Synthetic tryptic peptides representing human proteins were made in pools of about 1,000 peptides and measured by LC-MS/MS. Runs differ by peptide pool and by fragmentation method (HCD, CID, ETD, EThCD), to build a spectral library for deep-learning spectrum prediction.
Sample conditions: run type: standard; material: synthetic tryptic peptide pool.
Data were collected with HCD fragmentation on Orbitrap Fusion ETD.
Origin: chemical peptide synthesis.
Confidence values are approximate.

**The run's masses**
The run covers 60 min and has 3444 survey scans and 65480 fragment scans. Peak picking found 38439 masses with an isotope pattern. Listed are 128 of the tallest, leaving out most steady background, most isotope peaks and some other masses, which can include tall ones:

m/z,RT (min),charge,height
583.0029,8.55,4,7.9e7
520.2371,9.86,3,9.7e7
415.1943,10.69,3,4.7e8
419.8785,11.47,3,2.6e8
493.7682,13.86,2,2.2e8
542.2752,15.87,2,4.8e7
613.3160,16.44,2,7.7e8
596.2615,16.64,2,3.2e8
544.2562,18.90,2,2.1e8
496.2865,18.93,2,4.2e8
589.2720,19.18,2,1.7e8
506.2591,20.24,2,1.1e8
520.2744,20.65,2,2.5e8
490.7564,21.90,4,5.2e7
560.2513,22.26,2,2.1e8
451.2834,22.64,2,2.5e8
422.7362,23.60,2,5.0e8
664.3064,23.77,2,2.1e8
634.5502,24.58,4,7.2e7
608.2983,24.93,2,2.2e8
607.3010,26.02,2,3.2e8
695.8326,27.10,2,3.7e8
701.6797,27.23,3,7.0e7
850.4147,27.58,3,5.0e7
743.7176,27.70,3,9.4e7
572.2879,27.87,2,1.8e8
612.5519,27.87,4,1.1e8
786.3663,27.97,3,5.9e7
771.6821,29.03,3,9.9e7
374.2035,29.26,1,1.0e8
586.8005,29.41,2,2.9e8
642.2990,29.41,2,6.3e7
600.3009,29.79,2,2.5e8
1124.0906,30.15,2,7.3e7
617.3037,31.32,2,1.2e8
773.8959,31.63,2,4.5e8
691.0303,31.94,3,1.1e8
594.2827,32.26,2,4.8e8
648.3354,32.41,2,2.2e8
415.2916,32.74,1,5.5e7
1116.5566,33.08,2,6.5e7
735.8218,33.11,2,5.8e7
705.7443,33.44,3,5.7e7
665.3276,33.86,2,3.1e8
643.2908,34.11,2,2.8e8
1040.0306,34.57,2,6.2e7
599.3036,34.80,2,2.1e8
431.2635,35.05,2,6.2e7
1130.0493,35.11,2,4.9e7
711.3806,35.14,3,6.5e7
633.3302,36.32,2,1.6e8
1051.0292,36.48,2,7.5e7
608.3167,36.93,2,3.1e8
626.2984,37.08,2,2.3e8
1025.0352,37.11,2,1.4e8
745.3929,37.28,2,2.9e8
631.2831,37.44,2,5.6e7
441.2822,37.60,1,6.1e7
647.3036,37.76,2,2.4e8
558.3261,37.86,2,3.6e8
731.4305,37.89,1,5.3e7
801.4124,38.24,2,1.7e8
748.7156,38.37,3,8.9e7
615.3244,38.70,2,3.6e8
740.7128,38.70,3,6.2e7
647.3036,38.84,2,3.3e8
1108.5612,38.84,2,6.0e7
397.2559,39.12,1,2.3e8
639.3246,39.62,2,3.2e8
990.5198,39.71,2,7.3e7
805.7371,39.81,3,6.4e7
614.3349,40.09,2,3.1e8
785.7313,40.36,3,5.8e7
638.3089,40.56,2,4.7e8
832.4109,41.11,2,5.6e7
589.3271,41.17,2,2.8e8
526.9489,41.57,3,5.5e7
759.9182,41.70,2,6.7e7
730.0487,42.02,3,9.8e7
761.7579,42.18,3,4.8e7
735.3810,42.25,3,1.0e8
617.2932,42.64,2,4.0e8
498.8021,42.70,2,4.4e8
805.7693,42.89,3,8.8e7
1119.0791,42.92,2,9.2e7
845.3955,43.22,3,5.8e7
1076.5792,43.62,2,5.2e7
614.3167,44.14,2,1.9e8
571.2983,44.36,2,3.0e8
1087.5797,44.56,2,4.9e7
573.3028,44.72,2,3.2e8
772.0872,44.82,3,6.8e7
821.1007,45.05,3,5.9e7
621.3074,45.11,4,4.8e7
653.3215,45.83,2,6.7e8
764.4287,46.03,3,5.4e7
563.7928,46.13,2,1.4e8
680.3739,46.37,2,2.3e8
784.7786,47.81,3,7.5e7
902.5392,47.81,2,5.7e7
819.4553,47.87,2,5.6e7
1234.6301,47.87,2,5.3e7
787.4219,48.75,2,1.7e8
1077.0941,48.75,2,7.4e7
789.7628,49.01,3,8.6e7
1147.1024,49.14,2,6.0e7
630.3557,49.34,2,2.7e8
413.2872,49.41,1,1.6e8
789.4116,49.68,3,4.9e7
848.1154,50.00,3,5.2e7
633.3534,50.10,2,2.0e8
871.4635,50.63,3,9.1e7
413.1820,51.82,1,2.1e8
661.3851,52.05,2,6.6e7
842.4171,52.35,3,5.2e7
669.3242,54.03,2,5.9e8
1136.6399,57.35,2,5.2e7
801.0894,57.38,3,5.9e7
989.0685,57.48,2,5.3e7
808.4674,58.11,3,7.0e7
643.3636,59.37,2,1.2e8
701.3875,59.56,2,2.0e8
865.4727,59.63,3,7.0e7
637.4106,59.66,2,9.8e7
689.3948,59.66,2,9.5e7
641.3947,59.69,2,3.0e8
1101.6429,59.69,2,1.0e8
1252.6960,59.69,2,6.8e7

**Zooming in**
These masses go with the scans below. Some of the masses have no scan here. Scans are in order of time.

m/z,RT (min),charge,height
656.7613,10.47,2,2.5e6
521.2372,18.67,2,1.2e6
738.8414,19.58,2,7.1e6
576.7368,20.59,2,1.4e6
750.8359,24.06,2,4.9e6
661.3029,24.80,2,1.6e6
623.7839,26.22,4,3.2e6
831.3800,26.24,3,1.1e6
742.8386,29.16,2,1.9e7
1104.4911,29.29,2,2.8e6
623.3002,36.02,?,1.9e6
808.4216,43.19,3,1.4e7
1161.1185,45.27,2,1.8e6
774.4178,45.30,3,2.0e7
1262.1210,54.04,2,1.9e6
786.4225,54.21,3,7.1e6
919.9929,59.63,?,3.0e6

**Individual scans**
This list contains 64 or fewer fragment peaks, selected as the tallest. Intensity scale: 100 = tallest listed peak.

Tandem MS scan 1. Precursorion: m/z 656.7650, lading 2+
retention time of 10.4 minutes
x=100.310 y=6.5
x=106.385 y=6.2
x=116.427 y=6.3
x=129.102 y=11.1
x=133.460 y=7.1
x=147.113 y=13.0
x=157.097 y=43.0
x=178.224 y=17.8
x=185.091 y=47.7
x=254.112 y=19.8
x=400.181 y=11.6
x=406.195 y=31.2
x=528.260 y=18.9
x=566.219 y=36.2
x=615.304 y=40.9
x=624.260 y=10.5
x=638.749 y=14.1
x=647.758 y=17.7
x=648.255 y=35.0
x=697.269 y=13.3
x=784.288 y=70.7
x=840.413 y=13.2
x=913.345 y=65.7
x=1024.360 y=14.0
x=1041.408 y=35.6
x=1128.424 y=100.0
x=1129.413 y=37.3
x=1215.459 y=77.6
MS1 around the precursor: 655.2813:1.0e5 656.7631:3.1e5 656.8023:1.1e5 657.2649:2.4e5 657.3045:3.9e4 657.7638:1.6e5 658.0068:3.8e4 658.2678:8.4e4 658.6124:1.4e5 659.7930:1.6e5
Explained peaks: 129.102 y1-18, 147.113 y1, 157.097 a2, 185.091 b2, 254.112 b3-18, 400.181 b4, 406.195 y4, 566.219 y5, 647.758 precursor-18^2+, 648.255 precursor-17^2+, 697.269 y6, 784.288 y7, 913.345 y8, 1024.360 y9-17, 1041.408 y9, 1128.424 y10, 1129.413 y10 M+1, 1215.459 y11
Best hit: PSSQESMC[Carbamidomethyl]SGDK - high, 90%

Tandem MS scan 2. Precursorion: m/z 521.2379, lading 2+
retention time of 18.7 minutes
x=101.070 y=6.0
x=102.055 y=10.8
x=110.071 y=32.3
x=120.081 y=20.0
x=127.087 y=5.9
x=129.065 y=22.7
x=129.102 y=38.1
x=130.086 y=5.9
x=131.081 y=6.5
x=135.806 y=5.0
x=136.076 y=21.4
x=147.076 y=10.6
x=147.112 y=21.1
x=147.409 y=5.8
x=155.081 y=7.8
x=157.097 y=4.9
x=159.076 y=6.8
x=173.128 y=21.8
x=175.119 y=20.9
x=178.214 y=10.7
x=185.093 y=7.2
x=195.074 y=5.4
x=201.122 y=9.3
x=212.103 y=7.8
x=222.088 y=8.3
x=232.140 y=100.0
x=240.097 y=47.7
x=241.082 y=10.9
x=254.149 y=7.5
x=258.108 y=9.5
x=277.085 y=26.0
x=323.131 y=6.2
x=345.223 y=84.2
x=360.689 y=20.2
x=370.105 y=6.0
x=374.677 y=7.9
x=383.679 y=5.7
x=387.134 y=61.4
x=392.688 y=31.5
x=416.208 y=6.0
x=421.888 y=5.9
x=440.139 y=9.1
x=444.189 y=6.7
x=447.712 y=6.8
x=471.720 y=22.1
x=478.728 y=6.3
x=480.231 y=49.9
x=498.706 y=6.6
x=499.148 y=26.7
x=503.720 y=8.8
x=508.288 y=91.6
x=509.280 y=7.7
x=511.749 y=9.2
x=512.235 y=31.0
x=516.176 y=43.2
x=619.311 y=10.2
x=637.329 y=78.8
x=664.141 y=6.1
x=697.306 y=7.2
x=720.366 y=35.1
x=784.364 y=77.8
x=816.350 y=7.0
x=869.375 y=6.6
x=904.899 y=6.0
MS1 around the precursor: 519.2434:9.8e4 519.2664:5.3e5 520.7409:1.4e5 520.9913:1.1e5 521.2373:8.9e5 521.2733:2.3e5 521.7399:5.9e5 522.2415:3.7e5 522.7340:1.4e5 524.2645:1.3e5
Explained peaks: 101.070 imm. Q, 102.055 a1, 136.076 imm. Y, 175.119 y1, 232.140 y2, 240.097 b2-18, 241.082 b2-17, 258.108 b2, 277.085 int(M[Oxidation]E), 345.223 y3, 360.689 y6-64^2+, 383.679 y6-18^2+, 387.134 b3-18, 392.688 y6^2+, 447.712 y7-18^2+, 508.288 y4, 512.235 precursor-18^2+, 516.176 b4-18, 637.329 y5, 720.366 y6-64, 784.364 y6
Best hit: EQM[Oxidation]EYLGR - very high, 99%

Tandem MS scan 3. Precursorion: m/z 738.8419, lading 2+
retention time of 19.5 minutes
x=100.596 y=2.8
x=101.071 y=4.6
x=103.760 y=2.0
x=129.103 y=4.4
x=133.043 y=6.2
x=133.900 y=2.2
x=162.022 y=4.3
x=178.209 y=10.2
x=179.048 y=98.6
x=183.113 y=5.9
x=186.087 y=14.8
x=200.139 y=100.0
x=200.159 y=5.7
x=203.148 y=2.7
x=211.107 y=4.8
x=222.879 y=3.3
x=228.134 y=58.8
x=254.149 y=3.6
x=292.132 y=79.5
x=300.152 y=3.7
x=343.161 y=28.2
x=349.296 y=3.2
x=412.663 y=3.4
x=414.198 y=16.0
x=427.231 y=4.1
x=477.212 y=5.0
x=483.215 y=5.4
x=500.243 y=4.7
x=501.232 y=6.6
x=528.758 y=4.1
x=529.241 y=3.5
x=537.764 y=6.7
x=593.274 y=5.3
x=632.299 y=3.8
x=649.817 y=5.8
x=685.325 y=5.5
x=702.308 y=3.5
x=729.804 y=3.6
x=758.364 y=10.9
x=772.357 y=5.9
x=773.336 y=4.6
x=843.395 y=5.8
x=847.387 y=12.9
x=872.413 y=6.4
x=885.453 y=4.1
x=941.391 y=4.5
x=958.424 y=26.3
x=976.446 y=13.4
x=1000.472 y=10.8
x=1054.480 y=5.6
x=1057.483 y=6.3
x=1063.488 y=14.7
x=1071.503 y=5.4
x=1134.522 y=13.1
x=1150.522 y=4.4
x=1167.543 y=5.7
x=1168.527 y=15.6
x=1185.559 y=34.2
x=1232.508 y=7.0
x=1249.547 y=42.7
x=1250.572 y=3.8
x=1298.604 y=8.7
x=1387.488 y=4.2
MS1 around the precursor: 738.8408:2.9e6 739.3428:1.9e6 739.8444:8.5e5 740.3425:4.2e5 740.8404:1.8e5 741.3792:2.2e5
Explained peaks: 101.071 imm. Q, 133.043 imm. C(cam), 179.048 y1, 186.087 int(GQ), 200.139 a2, 211.107 b2-17, 228.134 b2, 292.132 y2, 300.152 int(LDA), 343.161 b3, 414.198 b4, 477.212 y4, 483.215 b5-18, 501.232 b5, 529.241 b11^2+, 593.274 b12^2+, 649.817 b13^2+, 758.364 b7, 872.413 b8, 958.424 y9-18, 976.446 y9, 1000.472 b10, 1057.483 b11, 1063.488 y10, 1134.522 y11, 1167.543 b12-18, 1168.527 b12-17, 1185.559 b12, 1232.508 y12-17, 1249.547 y12, 1298.604 b13
Best hit: NLDASKENGAGQIC[Carbamidomethyl] - very high, 99%

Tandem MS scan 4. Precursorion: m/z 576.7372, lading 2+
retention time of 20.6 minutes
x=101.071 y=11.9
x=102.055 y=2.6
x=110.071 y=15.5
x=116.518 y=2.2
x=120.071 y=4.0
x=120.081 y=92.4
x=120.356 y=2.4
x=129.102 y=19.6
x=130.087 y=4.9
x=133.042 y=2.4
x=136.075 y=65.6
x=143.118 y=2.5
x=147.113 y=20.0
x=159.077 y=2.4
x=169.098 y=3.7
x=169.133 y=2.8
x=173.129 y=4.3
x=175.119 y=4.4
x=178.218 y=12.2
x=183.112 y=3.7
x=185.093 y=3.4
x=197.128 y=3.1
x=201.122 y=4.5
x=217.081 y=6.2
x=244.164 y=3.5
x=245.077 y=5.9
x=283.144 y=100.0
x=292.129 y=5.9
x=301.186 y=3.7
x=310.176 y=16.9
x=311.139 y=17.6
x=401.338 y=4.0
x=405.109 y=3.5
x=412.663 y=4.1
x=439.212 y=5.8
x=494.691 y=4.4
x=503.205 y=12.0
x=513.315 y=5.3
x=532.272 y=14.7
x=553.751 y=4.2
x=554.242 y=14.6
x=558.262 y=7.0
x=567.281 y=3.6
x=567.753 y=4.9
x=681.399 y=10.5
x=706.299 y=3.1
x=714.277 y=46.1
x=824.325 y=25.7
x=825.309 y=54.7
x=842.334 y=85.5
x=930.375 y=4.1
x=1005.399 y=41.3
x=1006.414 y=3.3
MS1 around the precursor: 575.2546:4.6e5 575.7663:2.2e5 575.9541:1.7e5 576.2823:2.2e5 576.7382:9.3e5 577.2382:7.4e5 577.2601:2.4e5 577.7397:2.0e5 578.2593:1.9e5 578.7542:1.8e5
Explained peaks: 101.071 imm. Q, 102.055 imm. E, 120.081 imm. F, 129.102 y1-18, 130.087 y1-17, 133.042 imm. C(cam), 136.075 imm. Y, 147.113 y1, 217.081 int(DE-28), 245.077 int(DE), 283.144 a2, 292.129 int(YQ), 310.176 y2, 311.139 b2, 405.109 int(C[Carbamidomethyl]DE), 412.663 y6-18^2+, 494.691 y7-17^2+, 503.205 y7^2+, 554.242 y4, 824.325 y6-18, 842.334 y6, 1005.399 y7, 1006.414 y7 M+1
Best hit: FYQC[Carbamidomethyl]DEYK - very high, 99%

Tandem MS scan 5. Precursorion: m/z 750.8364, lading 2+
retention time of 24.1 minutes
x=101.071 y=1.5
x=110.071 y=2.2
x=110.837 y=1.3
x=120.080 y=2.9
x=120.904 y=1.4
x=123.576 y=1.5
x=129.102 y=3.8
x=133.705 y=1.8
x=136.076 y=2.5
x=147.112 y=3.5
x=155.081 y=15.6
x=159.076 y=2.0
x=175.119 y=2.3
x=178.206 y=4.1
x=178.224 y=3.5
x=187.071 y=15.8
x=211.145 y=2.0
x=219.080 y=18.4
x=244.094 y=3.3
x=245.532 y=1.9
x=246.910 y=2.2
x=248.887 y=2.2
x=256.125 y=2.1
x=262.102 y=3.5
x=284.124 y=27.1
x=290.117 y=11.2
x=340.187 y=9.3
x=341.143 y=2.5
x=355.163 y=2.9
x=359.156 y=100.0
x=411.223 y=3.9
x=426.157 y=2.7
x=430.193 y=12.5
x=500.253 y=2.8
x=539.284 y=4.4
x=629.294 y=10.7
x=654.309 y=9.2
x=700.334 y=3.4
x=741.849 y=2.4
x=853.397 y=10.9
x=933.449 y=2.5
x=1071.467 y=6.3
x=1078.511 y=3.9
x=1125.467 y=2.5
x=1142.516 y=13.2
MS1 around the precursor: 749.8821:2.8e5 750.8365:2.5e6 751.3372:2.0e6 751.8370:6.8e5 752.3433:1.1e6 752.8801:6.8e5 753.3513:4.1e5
Explained peaks: 101.071 imm. Q, 155.081 b2-64, 187.071 y2-18, 211.145 int(PL), 219.080 b2, 244.094 y3-18, 262.102 y3, 284.124 int(PGE), 290.117 b3, 340.187 int(PLE), 341.143 y4-18, 355.163 int(APGE), 359.156 y4, 411.223 int(APLE), 430.193 y5, 500.253 b5, 539.284 int(PLEAQ), 629.294 b6, 654.309 int(PLEAQD), 700.334 b7, 1071.467 b10, 1078.511 b11-64, 1142.516 b11
Best hit: M[Oxidation]AAPLEAQDQAPGEG - very high, 99%

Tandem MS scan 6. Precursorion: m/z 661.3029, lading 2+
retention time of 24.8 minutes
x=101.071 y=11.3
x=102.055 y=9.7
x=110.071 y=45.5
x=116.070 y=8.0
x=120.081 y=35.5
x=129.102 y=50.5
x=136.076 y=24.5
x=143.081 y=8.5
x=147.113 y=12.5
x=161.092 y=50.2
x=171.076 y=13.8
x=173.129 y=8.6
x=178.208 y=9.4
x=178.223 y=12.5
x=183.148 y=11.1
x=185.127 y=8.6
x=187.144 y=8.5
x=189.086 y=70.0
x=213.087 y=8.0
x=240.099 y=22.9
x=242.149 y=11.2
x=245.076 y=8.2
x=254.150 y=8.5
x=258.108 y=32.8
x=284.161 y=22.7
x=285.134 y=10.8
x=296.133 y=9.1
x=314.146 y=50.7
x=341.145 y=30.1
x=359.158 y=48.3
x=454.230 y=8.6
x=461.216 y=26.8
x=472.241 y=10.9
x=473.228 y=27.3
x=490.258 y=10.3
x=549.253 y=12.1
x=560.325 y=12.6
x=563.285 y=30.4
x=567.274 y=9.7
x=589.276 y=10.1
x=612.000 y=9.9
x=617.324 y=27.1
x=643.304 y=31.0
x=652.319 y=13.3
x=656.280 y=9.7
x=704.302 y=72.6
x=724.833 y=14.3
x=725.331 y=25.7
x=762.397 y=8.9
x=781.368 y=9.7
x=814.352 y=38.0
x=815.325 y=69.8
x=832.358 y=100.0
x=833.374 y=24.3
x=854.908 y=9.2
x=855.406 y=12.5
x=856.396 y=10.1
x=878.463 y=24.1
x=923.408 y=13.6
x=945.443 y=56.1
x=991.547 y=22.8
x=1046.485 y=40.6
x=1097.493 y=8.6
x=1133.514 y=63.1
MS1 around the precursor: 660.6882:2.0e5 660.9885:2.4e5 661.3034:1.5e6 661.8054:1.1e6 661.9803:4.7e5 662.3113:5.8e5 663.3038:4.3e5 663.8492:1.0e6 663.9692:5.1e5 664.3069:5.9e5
Explained peaks: 101.071 imm. Q, 110.071 imm. H, 120.081 imm. F, 161.092 a2, 171.076 b2-18, 189.086 b2, 242.149 int(IQ), 258.108 b3-18, 285.134 int(FH), 296.133 y3-18, 314.146 y3, 359.158 b4-18, 461.216 y4, 472.241 b5-18, 473.228 y8^2+, 490.258 b5, 567.274 y10^2+, 589.276 y5, 652.319 precursor-18^2+, 704.302 y6, 814.352 y7-18, 815.325 y7-17, 832.358 y7, 833.374 y7 M+1, 945.443 y8, 1046.485 y9, 1133.514 y10
Best hit: TSSTIQDQFHSA - very high, 99%

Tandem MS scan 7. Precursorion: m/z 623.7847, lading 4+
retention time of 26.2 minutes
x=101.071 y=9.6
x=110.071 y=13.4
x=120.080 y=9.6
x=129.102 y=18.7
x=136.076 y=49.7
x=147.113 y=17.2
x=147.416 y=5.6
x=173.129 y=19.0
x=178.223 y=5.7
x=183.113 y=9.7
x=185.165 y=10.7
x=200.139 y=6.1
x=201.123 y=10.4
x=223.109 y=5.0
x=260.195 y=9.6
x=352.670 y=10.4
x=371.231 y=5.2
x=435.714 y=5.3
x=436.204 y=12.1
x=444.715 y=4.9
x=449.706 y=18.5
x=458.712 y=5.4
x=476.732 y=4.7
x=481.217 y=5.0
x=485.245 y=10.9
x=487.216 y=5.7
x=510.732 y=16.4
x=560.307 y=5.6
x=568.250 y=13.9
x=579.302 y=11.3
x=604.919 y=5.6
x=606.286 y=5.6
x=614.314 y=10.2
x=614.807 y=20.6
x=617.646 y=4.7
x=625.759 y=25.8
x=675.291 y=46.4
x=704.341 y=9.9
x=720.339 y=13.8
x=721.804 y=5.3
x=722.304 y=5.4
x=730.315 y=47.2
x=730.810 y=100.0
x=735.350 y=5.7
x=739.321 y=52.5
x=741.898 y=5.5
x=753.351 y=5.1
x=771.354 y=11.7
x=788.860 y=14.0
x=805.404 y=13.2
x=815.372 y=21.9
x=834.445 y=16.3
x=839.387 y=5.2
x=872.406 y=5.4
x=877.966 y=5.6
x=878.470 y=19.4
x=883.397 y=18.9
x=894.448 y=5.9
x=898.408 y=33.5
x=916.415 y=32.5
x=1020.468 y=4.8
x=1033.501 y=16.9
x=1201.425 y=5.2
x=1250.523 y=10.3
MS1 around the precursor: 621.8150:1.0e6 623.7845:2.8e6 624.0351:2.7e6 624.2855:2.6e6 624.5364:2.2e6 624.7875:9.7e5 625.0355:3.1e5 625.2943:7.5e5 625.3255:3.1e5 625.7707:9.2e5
Explained peaks: 101.071 imm. Q, 110.071 imm. H, 129.102 y1-18, 136.076 imm. Y, 147.113 y1, 173.129 int(SI-28), 183.113 int(SI-18), 201.123 int(SI), 223.109 a2, 260.195 y2, 371.231 y3-17, 449.706 b8-18^2+, 458.712 b8^2+, 510.732 y8^2+, 560.307 y5, 568.250 y9^2+, 625.759 y10^2+, 675.291 y11^2+, 720.339 y6, 730.315 y12-18^2+, 730.810 y12-17^2+, 739.321 y12^2+, 788.860 y13^2+, 815.372 b7, 839.387 y14^2+, 883.397 y7, 898.408 b8-18, 916.415 b8, 1020.468 y8, 1250.523 y10
Best hit: YSIHEGQTVQVDDHYC[Carbamidomethyl]GDQLK - very high, 99%

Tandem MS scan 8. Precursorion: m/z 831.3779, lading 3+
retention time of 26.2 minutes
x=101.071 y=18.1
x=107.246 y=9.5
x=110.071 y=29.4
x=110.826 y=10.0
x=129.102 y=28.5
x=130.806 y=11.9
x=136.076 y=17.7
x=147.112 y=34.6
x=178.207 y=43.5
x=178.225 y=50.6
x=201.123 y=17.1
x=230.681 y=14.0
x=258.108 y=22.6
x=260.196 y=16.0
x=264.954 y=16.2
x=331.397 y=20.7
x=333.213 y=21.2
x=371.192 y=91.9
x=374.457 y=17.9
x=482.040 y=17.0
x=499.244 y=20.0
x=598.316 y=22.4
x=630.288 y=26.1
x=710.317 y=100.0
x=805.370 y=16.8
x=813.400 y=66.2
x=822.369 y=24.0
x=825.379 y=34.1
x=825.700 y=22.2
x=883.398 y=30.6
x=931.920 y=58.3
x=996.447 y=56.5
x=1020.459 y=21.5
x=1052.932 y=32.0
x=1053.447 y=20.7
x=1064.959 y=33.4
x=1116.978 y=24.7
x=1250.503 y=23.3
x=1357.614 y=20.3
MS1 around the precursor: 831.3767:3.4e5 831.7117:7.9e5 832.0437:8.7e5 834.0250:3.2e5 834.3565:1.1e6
The same neutral mass as scan 7, at another charge and at about the same time. The peaks in common include scan 7's y1, y2, y7, y8 and y10.
Explained peaks: 101.071 imm. Q, 110.071 imm. H, 129.102 y1-18, 136.076 imm. Y, 147.112 y1, 201.123 int(SI), 260.196 y2, 499.244 b9-18^2+, 630.288 b5, 710.317 y18^3+, 805.370 b14^2+, 825.379 precursor-18^3+, 825.700 precursor-17^3+, 883.398 y7, 931.920 y16^2+, 996.447 y17^2+, 1020.459 y8, 1052.932 b18^2+, 1053.447 b18^2+ M+1, 1064.959 y18^2+, 1116.978 b19^2+, 1250.503 y10, 1357.614 b12
Best hit: YSIHEGQTVQVDDHYC[Carbamidomethyl]GDQLK - very high, 99%

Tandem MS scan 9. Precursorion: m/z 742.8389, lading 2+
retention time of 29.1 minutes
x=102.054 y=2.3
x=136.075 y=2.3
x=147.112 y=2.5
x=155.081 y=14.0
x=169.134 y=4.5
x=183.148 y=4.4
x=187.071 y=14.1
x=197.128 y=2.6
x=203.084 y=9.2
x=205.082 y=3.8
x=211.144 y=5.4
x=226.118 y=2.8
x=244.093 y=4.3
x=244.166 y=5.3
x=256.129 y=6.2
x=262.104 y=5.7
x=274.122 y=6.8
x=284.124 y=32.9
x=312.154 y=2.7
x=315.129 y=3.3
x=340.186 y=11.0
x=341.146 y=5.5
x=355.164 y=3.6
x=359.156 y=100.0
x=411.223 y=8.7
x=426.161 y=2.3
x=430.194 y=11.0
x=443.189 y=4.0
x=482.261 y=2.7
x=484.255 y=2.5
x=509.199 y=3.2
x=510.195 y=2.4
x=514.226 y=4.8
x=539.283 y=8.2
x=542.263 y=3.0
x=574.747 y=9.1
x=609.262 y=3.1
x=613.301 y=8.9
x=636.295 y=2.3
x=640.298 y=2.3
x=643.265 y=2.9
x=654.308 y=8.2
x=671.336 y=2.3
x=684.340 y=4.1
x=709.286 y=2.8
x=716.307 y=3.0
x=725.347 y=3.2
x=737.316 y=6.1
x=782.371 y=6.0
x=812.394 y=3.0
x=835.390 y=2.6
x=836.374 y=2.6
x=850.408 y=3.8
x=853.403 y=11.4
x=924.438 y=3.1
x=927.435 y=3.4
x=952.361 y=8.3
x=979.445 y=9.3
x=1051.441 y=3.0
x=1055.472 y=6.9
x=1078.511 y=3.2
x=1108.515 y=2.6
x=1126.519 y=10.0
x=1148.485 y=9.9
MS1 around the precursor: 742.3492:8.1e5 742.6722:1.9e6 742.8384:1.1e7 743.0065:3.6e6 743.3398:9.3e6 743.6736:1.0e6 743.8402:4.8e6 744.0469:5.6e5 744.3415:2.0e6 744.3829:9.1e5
Against scan 5, the neutral mass is about 16.00 Da lighter. Shared peaks include that scan's y3, y4 and y5. Moved by the same mass: that scan's b2 to 203.084, b3 to 274.122, b5 to 484.255, b6 to 613.301, b7 to 684.340.
Explained peaks: 102.054 imm. E, 155.081 int(PG), 183.148 int(PL-28), 187.071 y2-18, 203.084 b2, 205.082 y2, 211.144 int(PL), 226.118 int(APG), 244.093 y3-18, 262.104 y3, 274.122 b3, 284.124 int(PGE), 315.129 int(AQD), 340.186 int(PLE), 341.146 y4-18, 355.164 int(APGE), 359.156 y4, 411.223 int(APLE), 430.194 y5, 443.189 int(AQDQ), 484.255 b5, 539.283 int(PLEAQ), 613.301 b6, 654.308 int(PLEAQD), 684.340 b7, 812.394 b8, 927.435 b9, 1055.472 b10, 1108.515 b11-18, 1126.519 b11
Best hit: MAAPLEAQDQAPGEG - very high, 99%

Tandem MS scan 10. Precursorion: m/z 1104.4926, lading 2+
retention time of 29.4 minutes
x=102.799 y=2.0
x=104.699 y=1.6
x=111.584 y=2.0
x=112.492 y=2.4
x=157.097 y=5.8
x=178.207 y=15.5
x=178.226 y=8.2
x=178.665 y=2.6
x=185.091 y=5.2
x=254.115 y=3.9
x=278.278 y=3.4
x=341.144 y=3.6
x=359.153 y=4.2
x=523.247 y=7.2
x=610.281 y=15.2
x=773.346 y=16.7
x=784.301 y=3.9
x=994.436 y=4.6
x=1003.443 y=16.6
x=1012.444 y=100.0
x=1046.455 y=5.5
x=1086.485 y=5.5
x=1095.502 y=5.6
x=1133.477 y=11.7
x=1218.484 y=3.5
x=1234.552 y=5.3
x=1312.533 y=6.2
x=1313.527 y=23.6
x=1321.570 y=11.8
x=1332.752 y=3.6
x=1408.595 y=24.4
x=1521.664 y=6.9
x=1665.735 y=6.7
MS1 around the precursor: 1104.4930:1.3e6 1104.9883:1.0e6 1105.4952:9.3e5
Explained peaks: 157.097 a2, 185.091 b2, 359.153 int(SPSS), 523.247 y5, 610.281 y6, 773.346 y7, 1003.443 y20-18^2+, 1012.444 y20^2+, 1046.455 y9, 1095.502 precursor-18^2+, 1133.477 y10, 1234.552 y11, 1321.570 y12, 1408.595 y13, 1521.664 y14, 1665.735 y16
Best hit: PSPSSSGSLSSTSSWYSSSSSR - very high, 99%

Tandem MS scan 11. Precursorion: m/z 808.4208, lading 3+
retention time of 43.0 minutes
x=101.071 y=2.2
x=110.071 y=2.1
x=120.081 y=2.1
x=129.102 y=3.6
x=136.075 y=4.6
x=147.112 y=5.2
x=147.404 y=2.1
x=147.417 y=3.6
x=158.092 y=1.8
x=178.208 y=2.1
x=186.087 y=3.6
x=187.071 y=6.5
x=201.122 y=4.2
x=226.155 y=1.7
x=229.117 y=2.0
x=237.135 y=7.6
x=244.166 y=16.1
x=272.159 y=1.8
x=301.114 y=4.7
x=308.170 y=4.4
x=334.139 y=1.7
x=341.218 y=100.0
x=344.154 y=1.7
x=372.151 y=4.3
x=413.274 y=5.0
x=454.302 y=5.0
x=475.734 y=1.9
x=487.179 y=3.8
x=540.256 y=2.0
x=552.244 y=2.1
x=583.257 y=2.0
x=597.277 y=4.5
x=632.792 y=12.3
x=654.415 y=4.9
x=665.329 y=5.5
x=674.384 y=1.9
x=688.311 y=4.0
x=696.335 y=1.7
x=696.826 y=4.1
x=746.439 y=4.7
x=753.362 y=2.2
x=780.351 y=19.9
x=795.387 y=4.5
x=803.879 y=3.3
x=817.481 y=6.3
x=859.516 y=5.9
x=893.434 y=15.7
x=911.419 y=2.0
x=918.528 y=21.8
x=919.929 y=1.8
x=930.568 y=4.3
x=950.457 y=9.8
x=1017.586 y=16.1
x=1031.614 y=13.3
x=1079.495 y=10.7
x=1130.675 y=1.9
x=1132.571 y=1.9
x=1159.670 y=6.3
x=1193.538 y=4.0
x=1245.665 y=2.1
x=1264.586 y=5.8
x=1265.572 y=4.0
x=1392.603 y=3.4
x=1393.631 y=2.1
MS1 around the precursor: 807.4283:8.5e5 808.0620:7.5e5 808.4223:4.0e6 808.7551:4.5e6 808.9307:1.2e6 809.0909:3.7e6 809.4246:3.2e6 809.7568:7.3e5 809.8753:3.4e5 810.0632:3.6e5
Explained peaks: 101.071 imm. Q, 110.071 imm. H, 129.102 y1-18, 136.075 imm. Y, 147.112 y1, 158.092 int(NA-28), 186.087 int(NA), 187.071 int(GE), 201.122 int(SL), 226.155 y2-18, 229.117 int(DL), 237.135 b2, 244.166 y2, 301.114 int(GEN), 308.170 b3, 341.218 y3, 372.151 int(GENA), 454.302 y4, 475.734 b9^2+, 540.256 b10^2+, 552.244 b5, 597.277 b11^2+, 632.792 b12^2+, 654.415 y6, 665.329 b6, 688.311 b13-17^2+, 696.826 b13^2+, 753.362 b14^2+, 780.351 b7, 795.387 b15-17^2+, 803.879 b15^2+, 817.481 y7, 893.434 b8, 918.528 y8, 919.929 b17-18^2+, 950.457 b9, 1031.614 y9, 1079.495 b10, 1159.670 y10, 1193.538 b11, 1264.586 b12, 1265.572 b12 M+1
Best hit: VHAEDLDLGENAQITYSLLPPK - very high, 99%

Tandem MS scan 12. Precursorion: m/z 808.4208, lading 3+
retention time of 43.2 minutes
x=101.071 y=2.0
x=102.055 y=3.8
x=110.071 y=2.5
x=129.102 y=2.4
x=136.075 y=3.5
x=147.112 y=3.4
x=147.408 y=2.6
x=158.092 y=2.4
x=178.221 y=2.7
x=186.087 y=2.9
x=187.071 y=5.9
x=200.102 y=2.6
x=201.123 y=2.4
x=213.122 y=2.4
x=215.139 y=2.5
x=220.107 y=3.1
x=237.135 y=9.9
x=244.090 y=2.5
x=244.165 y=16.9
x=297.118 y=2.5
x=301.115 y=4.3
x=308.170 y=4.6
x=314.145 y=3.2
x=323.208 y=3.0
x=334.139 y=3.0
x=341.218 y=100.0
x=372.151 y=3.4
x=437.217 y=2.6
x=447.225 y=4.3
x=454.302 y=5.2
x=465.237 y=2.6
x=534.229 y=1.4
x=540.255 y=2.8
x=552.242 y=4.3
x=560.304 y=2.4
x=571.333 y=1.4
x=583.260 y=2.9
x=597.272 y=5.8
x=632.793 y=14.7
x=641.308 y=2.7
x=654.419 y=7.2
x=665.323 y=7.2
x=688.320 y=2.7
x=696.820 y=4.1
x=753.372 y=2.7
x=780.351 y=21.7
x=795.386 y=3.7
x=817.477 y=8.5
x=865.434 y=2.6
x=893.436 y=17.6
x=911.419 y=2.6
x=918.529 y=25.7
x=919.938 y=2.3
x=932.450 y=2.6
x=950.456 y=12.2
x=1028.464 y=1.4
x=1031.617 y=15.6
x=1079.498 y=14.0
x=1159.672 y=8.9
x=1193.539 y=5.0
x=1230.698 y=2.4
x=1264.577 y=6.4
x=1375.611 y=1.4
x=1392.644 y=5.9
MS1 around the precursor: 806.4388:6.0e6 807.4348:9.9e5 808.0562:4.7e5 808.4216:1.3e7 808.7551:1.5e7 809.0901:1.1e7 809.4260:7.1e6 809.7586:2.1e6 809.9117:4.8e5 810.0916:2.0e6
Same precursor as scan 11 and at about the same time. Recurring here: that scan's y2, y3, y4, y6, y7, y8, y9 and y10.
Explained peaks: 101.071 imm. Q, 102.055 imm. E, 110.071 imm. H, 129.102 y1-18, 136.075 imm. Y, 147.112 y1, 158.092 int(NA-28), 186.087 int(NA), 187.071 int(GE), 200.102 int(AQ), 201.123 int(SL), 215.139 int(IT), 237.135 b2, 244.090 int(EN), 244.165 y2, 301.115 int(GEN), 308.170 b3, 314.145 int(NAQ), 323.208 y3-18, 341.218 y3, 372.151 int(GENA), 437.217 b4, 447.225 b8^2+, 454.302 y4, 465.237 int(ITYS), 534.229 b5-18, 540.255 b10^2+, 552.242 b5, 571.333 y10-18^2+, 597.272 b11^2+, 632.793 b12^2+, 654.419 y6, 665.323 b6, 688.320 b13-17^2+, 696.820 b13^2+, 753.372 b14^2+, 780.351 b7, 795.386 b15-17^2+, 817.477 y7, 865.434 a8, 893.436 b8, 918.529 y8, 919.938 b17-18^2+, 932.450 b9-18, 950.456 b9, 1031.617 y9, 1079.498 b10, 1159.672 y10, 1193.539 b11, 1230.698 y11, 1264.577 b12, 1375.611 b13-17, 1392.644 b13
Best hit: VHAEDLDLGENAQITYSLLPPK - very high, 99%

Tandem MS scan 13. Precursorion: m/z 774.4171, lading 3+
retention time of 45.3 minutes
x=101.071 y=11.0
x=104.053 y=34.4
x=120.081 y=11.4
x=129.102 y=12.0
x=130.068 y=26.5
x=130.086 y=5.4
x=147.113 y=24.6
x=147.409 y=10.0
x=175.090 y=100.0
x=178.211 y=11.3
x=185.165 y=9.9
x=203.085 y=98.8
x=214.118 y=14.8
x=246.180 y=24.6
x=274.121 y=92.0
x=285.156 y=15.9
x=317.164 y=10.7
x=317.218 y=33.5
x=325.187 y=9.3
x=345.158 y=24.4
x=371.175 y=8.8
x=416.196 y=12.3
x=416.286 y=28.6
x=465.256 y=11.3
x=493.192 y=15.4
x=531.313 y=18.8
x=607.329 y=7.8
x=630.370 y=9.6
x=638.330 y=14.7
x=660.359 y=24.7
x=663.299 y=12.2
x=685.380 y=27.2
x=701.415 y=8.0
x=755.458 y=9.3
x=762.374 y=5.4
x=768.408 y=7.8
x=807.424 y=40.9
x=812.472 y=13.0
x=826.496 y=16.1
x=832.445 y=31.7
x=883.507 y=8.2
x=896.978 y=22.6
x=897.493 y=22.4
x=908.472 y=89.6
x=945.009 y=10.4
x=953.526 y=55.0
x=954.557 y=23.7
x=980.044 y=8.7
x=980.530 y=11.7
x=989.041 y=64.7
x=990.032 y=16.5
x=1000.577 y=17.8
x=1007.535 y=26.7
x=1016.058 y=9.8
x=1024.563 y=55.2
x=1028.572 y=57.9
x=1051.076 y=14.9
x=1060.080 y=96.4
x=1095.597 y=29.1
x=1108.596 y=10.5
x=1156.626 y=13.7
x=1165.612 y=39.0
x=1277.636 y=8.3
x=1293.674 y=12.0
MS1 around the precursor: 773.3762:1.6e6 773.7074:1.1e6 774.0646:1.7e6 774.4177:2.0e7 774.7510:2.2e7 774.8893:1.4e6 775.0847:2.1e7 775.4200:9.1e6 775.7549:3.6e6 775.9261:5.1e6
Explained peaks: 101.071 imm. Q, 104.053 imm. M, 120.081 imm. F, 129.102 y1-18, 130.086 y1-17, 147.113 y1, 175.090 a2, 203.085 b2, 214.118 int(AAA), 246.180 y2, 274.121 b3, 285.156 int(VQG), 317.164 a4, 317.218 y3, 325.187 int(PVQ), 345.158 b4, 416.196 b5, 416.286 y4, 465.256 b9^2+, 493.192 int(TFED), 531.313 y5, 607.329 b12^2+, 638.330 y12-18^2+, 660.359 y6, 685.380 b7, 768.408 precursor-18^3+, 807.424 y7, 832.445 b8, 896.978 y16^2+, 897.493 y16^2+ M+1, 908.472 y8, 945.009 y17-17^2+, 953.526 y17^2+, 980.044 y18-18^2+, 980.530 y18-17^2+, 989.041 y18^2+, 1000.577 a10, 1007.535 y9, 1016.058 y19-17^2+, 1024.563 y19^2+, 1028.572 b10, 1051.076 y20-18^2+, 1060.080 y20^2+, 1095.597 y21^2+, 1108.596 y10, 1156.626 b11, 1165.612 y11, 1293.674 y12
Best hit: MAAAALRFPVQGTVTFEDVAVK - very high, 99%

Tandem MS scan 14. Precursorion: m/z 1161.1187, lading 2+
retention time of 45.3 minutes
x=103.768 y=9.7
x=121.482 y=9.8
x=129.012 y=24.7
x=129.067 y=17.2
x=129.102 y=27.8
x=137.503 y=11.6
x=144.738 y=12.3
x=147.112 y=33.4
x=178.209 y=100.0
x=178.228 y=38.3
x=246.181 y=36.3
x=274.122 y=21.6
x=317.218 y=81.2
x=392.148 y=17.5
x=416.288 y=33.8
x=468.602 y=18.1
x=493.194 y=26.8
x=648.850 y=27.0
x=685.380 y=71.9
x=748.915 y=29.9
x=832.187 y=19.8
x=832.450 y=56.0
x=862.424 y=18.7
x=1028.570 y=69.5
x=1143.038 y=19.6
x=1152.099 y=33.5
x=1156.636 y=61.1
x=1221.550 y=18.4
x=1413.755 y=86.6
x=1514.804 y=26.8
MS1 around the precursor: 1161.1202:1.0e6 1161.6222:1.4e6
The same neutral mass as scan 13, in a different charge state and at about the same time. Shared peaks include that scan's b7, b8, b10, b11, y1, y2, y3 and y4.
Explained peaks: 129.102 y1-18, 147.112 y1, 246.181 y2, 274.122 b3, 317.218 y3, 392.148 int(FED), 416.288 y4, 493.194 int(TFED), 648.850 b13-18^2+, 685.380 b7, 748.915 b15-18^2+, 832.450 b8, 1028.570 b10, 1152.099 precursor-18^2+, 1156.636 b11, 1413.755 b14, 1514.804 b15
Best hit: MAAAALRFPVQGTVTFEDVAVK - very high, 99%

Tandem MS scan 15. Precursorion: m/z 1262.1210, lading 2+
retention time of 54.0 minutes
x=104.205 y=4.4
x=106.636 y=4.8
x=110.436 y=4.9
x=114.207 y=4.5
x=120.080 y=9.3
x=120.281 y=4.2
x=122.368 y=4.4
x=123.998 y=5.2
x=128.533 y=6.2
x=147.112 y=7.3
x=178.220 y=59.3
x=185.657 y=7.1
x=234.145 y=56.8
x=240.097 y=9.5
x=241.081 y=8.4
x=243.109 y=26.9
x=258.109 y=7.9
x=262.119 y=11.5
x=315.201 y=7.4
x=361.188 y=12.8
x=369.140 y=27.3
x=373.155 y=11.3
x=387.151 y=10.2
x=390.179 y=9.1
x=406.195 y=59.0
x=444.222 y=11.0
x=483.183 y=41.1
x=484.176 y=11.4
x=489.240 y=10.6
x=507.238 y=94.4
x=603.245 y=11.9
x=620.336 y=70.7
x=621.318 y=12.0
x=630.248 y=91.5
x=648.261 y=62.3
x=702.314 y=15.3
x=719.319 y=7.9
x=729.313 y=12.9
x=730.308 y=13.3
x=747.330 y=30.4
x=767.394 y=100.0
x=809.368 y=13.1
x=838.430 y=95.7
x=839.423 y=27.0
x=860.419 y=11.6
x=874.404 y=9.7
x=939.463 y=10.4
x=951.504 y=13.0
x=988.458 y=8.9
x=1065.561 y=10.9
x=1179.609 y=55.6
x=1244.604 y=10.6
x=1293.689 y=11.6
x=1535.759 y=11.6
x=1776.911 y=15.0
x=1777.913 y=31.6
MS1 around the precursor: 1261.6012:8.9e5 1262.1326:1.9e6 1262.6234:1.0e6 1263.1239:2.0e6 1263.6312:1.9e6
Explained peaks: 120.080 imm. F, 147.112 y1, 234.145 y2, 240.097 int(EQ-18), 241.081 b2-18, 243.109 int(QN), 258.109 int(EQ), 262.119 int(NF), 361.188 int(NFV), 369.140 b3-18, 387.151 b3, 390.179 int(QNF), 406.195 y4, 483.183 b4-18, 484.176 b4-17, 489.240 y5-18, 507.238 y5, 620.336 y6, 630.248 b5-18, 648.261 b5, 729.313 b6-18, 730.308 b6-17, 747.330 b6, 767.394 y7, 838.430 y8, 839.423 y8 M+1, 860.419 b7, 951.504 y9, 988.458 b8, 1065.561 y10, 1179.609 y11, 1535.759 y14, 1776.911 y16, 1777.913 y16 M+1
Best hit: EEQNFVIQNEINNLAFLTGDSK - very high, 99%

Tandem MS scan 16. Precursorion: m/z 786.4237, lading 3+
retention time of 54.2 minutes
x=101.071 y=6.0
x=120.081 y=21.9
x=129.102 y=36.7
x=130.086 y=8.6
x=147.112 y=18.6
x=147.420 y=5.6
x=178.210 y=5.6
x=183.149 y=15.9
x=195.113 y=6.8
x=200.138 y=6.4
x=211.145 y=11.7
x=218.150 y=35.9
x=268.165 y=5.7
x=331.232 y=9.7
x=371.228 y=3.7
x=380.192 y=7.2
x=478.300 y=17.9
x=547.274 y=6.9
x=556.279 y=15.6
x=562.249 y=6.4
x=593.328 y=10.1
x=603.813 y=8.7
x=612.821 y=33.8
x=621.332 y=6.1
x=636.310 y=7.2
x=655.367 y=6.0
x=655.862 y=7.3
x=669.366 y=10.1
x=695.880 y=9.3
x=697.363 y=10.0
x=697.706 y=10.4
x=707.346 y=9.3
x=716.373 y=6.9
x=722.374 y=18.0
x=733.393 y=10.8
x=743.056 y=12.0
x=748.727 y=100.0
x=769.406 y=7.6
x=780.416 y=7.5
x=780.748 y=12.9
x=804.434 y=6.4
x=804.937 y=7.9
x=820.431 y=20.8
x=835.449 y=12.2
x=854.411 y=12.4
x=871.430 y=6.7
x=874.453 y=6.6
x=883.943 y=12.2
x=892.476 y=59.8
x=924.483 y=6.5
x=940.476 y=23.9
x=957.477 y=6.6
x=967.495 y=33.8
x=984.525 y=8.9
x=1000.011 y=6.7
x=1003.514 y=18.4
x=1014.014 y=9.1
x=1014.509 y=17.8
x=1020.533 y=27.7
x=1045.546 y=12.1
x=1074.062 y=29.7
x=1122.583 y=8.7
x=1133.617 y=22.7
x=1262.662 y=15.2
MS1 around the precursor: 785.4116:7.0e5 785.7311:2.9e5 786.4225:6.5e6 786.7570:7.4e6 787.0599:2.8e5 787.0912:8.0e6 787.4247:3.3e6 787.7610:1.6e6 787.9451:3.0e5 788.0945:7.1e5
Explained peaks: 101.071 imm. Q, 120.081 imm. F, 129.102 y1-18, 130.086 y1-17, 147.112 y1, 183.149 a2, 200.138 y2-18, 211.145 b2, 218.150 y2, 268.165 b3, 331.232 y3, 371.228 int(KEL), 380.192 int(PGPQ), 478.300 y4, 593.328 y5, 603.813 b11-18^2+, 612.821 b11^2+, 621.332 b6, 636.310 int(PGPQQQ), 669.366 b12^2+, 695.880 y12^2+, 697.363 y18^3+, 697.706 y18^3+ M+1, 716.373 y19^3+, 722.374 y6, 733.393 b13^2+, 748.727 y20^3+, 769.406 y13^2+, 780.416 precursor-18^3+, 780.748 precursor-17^3+, 804.937 y14^2+, 820.431 b8, 835.449 y7, 874.453 y8-18, 892.476 y8, 924.483 y16-17^2+, 940.476 b17^2+, 967.495 b9, 1003.514 y9-17, 1014.014 b18^2+, 1014.509 b18^2+ M+1, 1020.533 y9, 1045.546 y18^2+, 1074.062 y19^2+, 1122.583 y20^2+, 1133.617 y10, 1262.662 y11
Best hit: LPGPQQQAFKELQGLEDFIAK - very high, 99%

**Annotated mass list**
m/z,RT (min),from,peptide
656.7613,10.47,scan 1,PSSQESMC[Carbamidomethyl]SGDK
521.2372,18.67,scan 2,EQM[Oxidation]EYLGR
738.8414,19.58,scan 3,NLDASKENGAGQIC[Carbamidomethyl]
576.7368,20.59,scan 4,FYQC[Carbamidomethyl]DEYK
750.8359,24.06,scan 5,M[Oxidation]AAPLEAQDQAPGEG
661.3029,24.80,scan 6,TSSTIQDQFHSA
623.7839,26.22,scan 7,YSIHEGQTVQVDDHYC[Carbamidomethyl]GDQLK
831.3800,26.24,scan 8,YSIHEGQTVQVDDHYC[Carbamidomethyl]GDQLK
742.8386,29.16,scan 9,MAAPLEAQDQAPGEG
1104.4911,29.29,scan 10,PSPSSSGSLSSTSSWYSSSSSR
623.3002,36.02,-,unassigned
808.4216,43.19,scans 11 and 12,VHAEDLDLGENAQITYSLLPPK
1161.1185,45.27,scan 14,MAAAALRFPVQGTVTFEDVAVK
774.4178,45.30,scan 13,MAAAALRFPVQGTVTFEDVAVK
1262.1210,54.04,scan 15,EEQNFVIQNEINNLAFLTGDSK
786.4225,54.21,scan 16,LPGPQQQAFKELQGLEDFIAK
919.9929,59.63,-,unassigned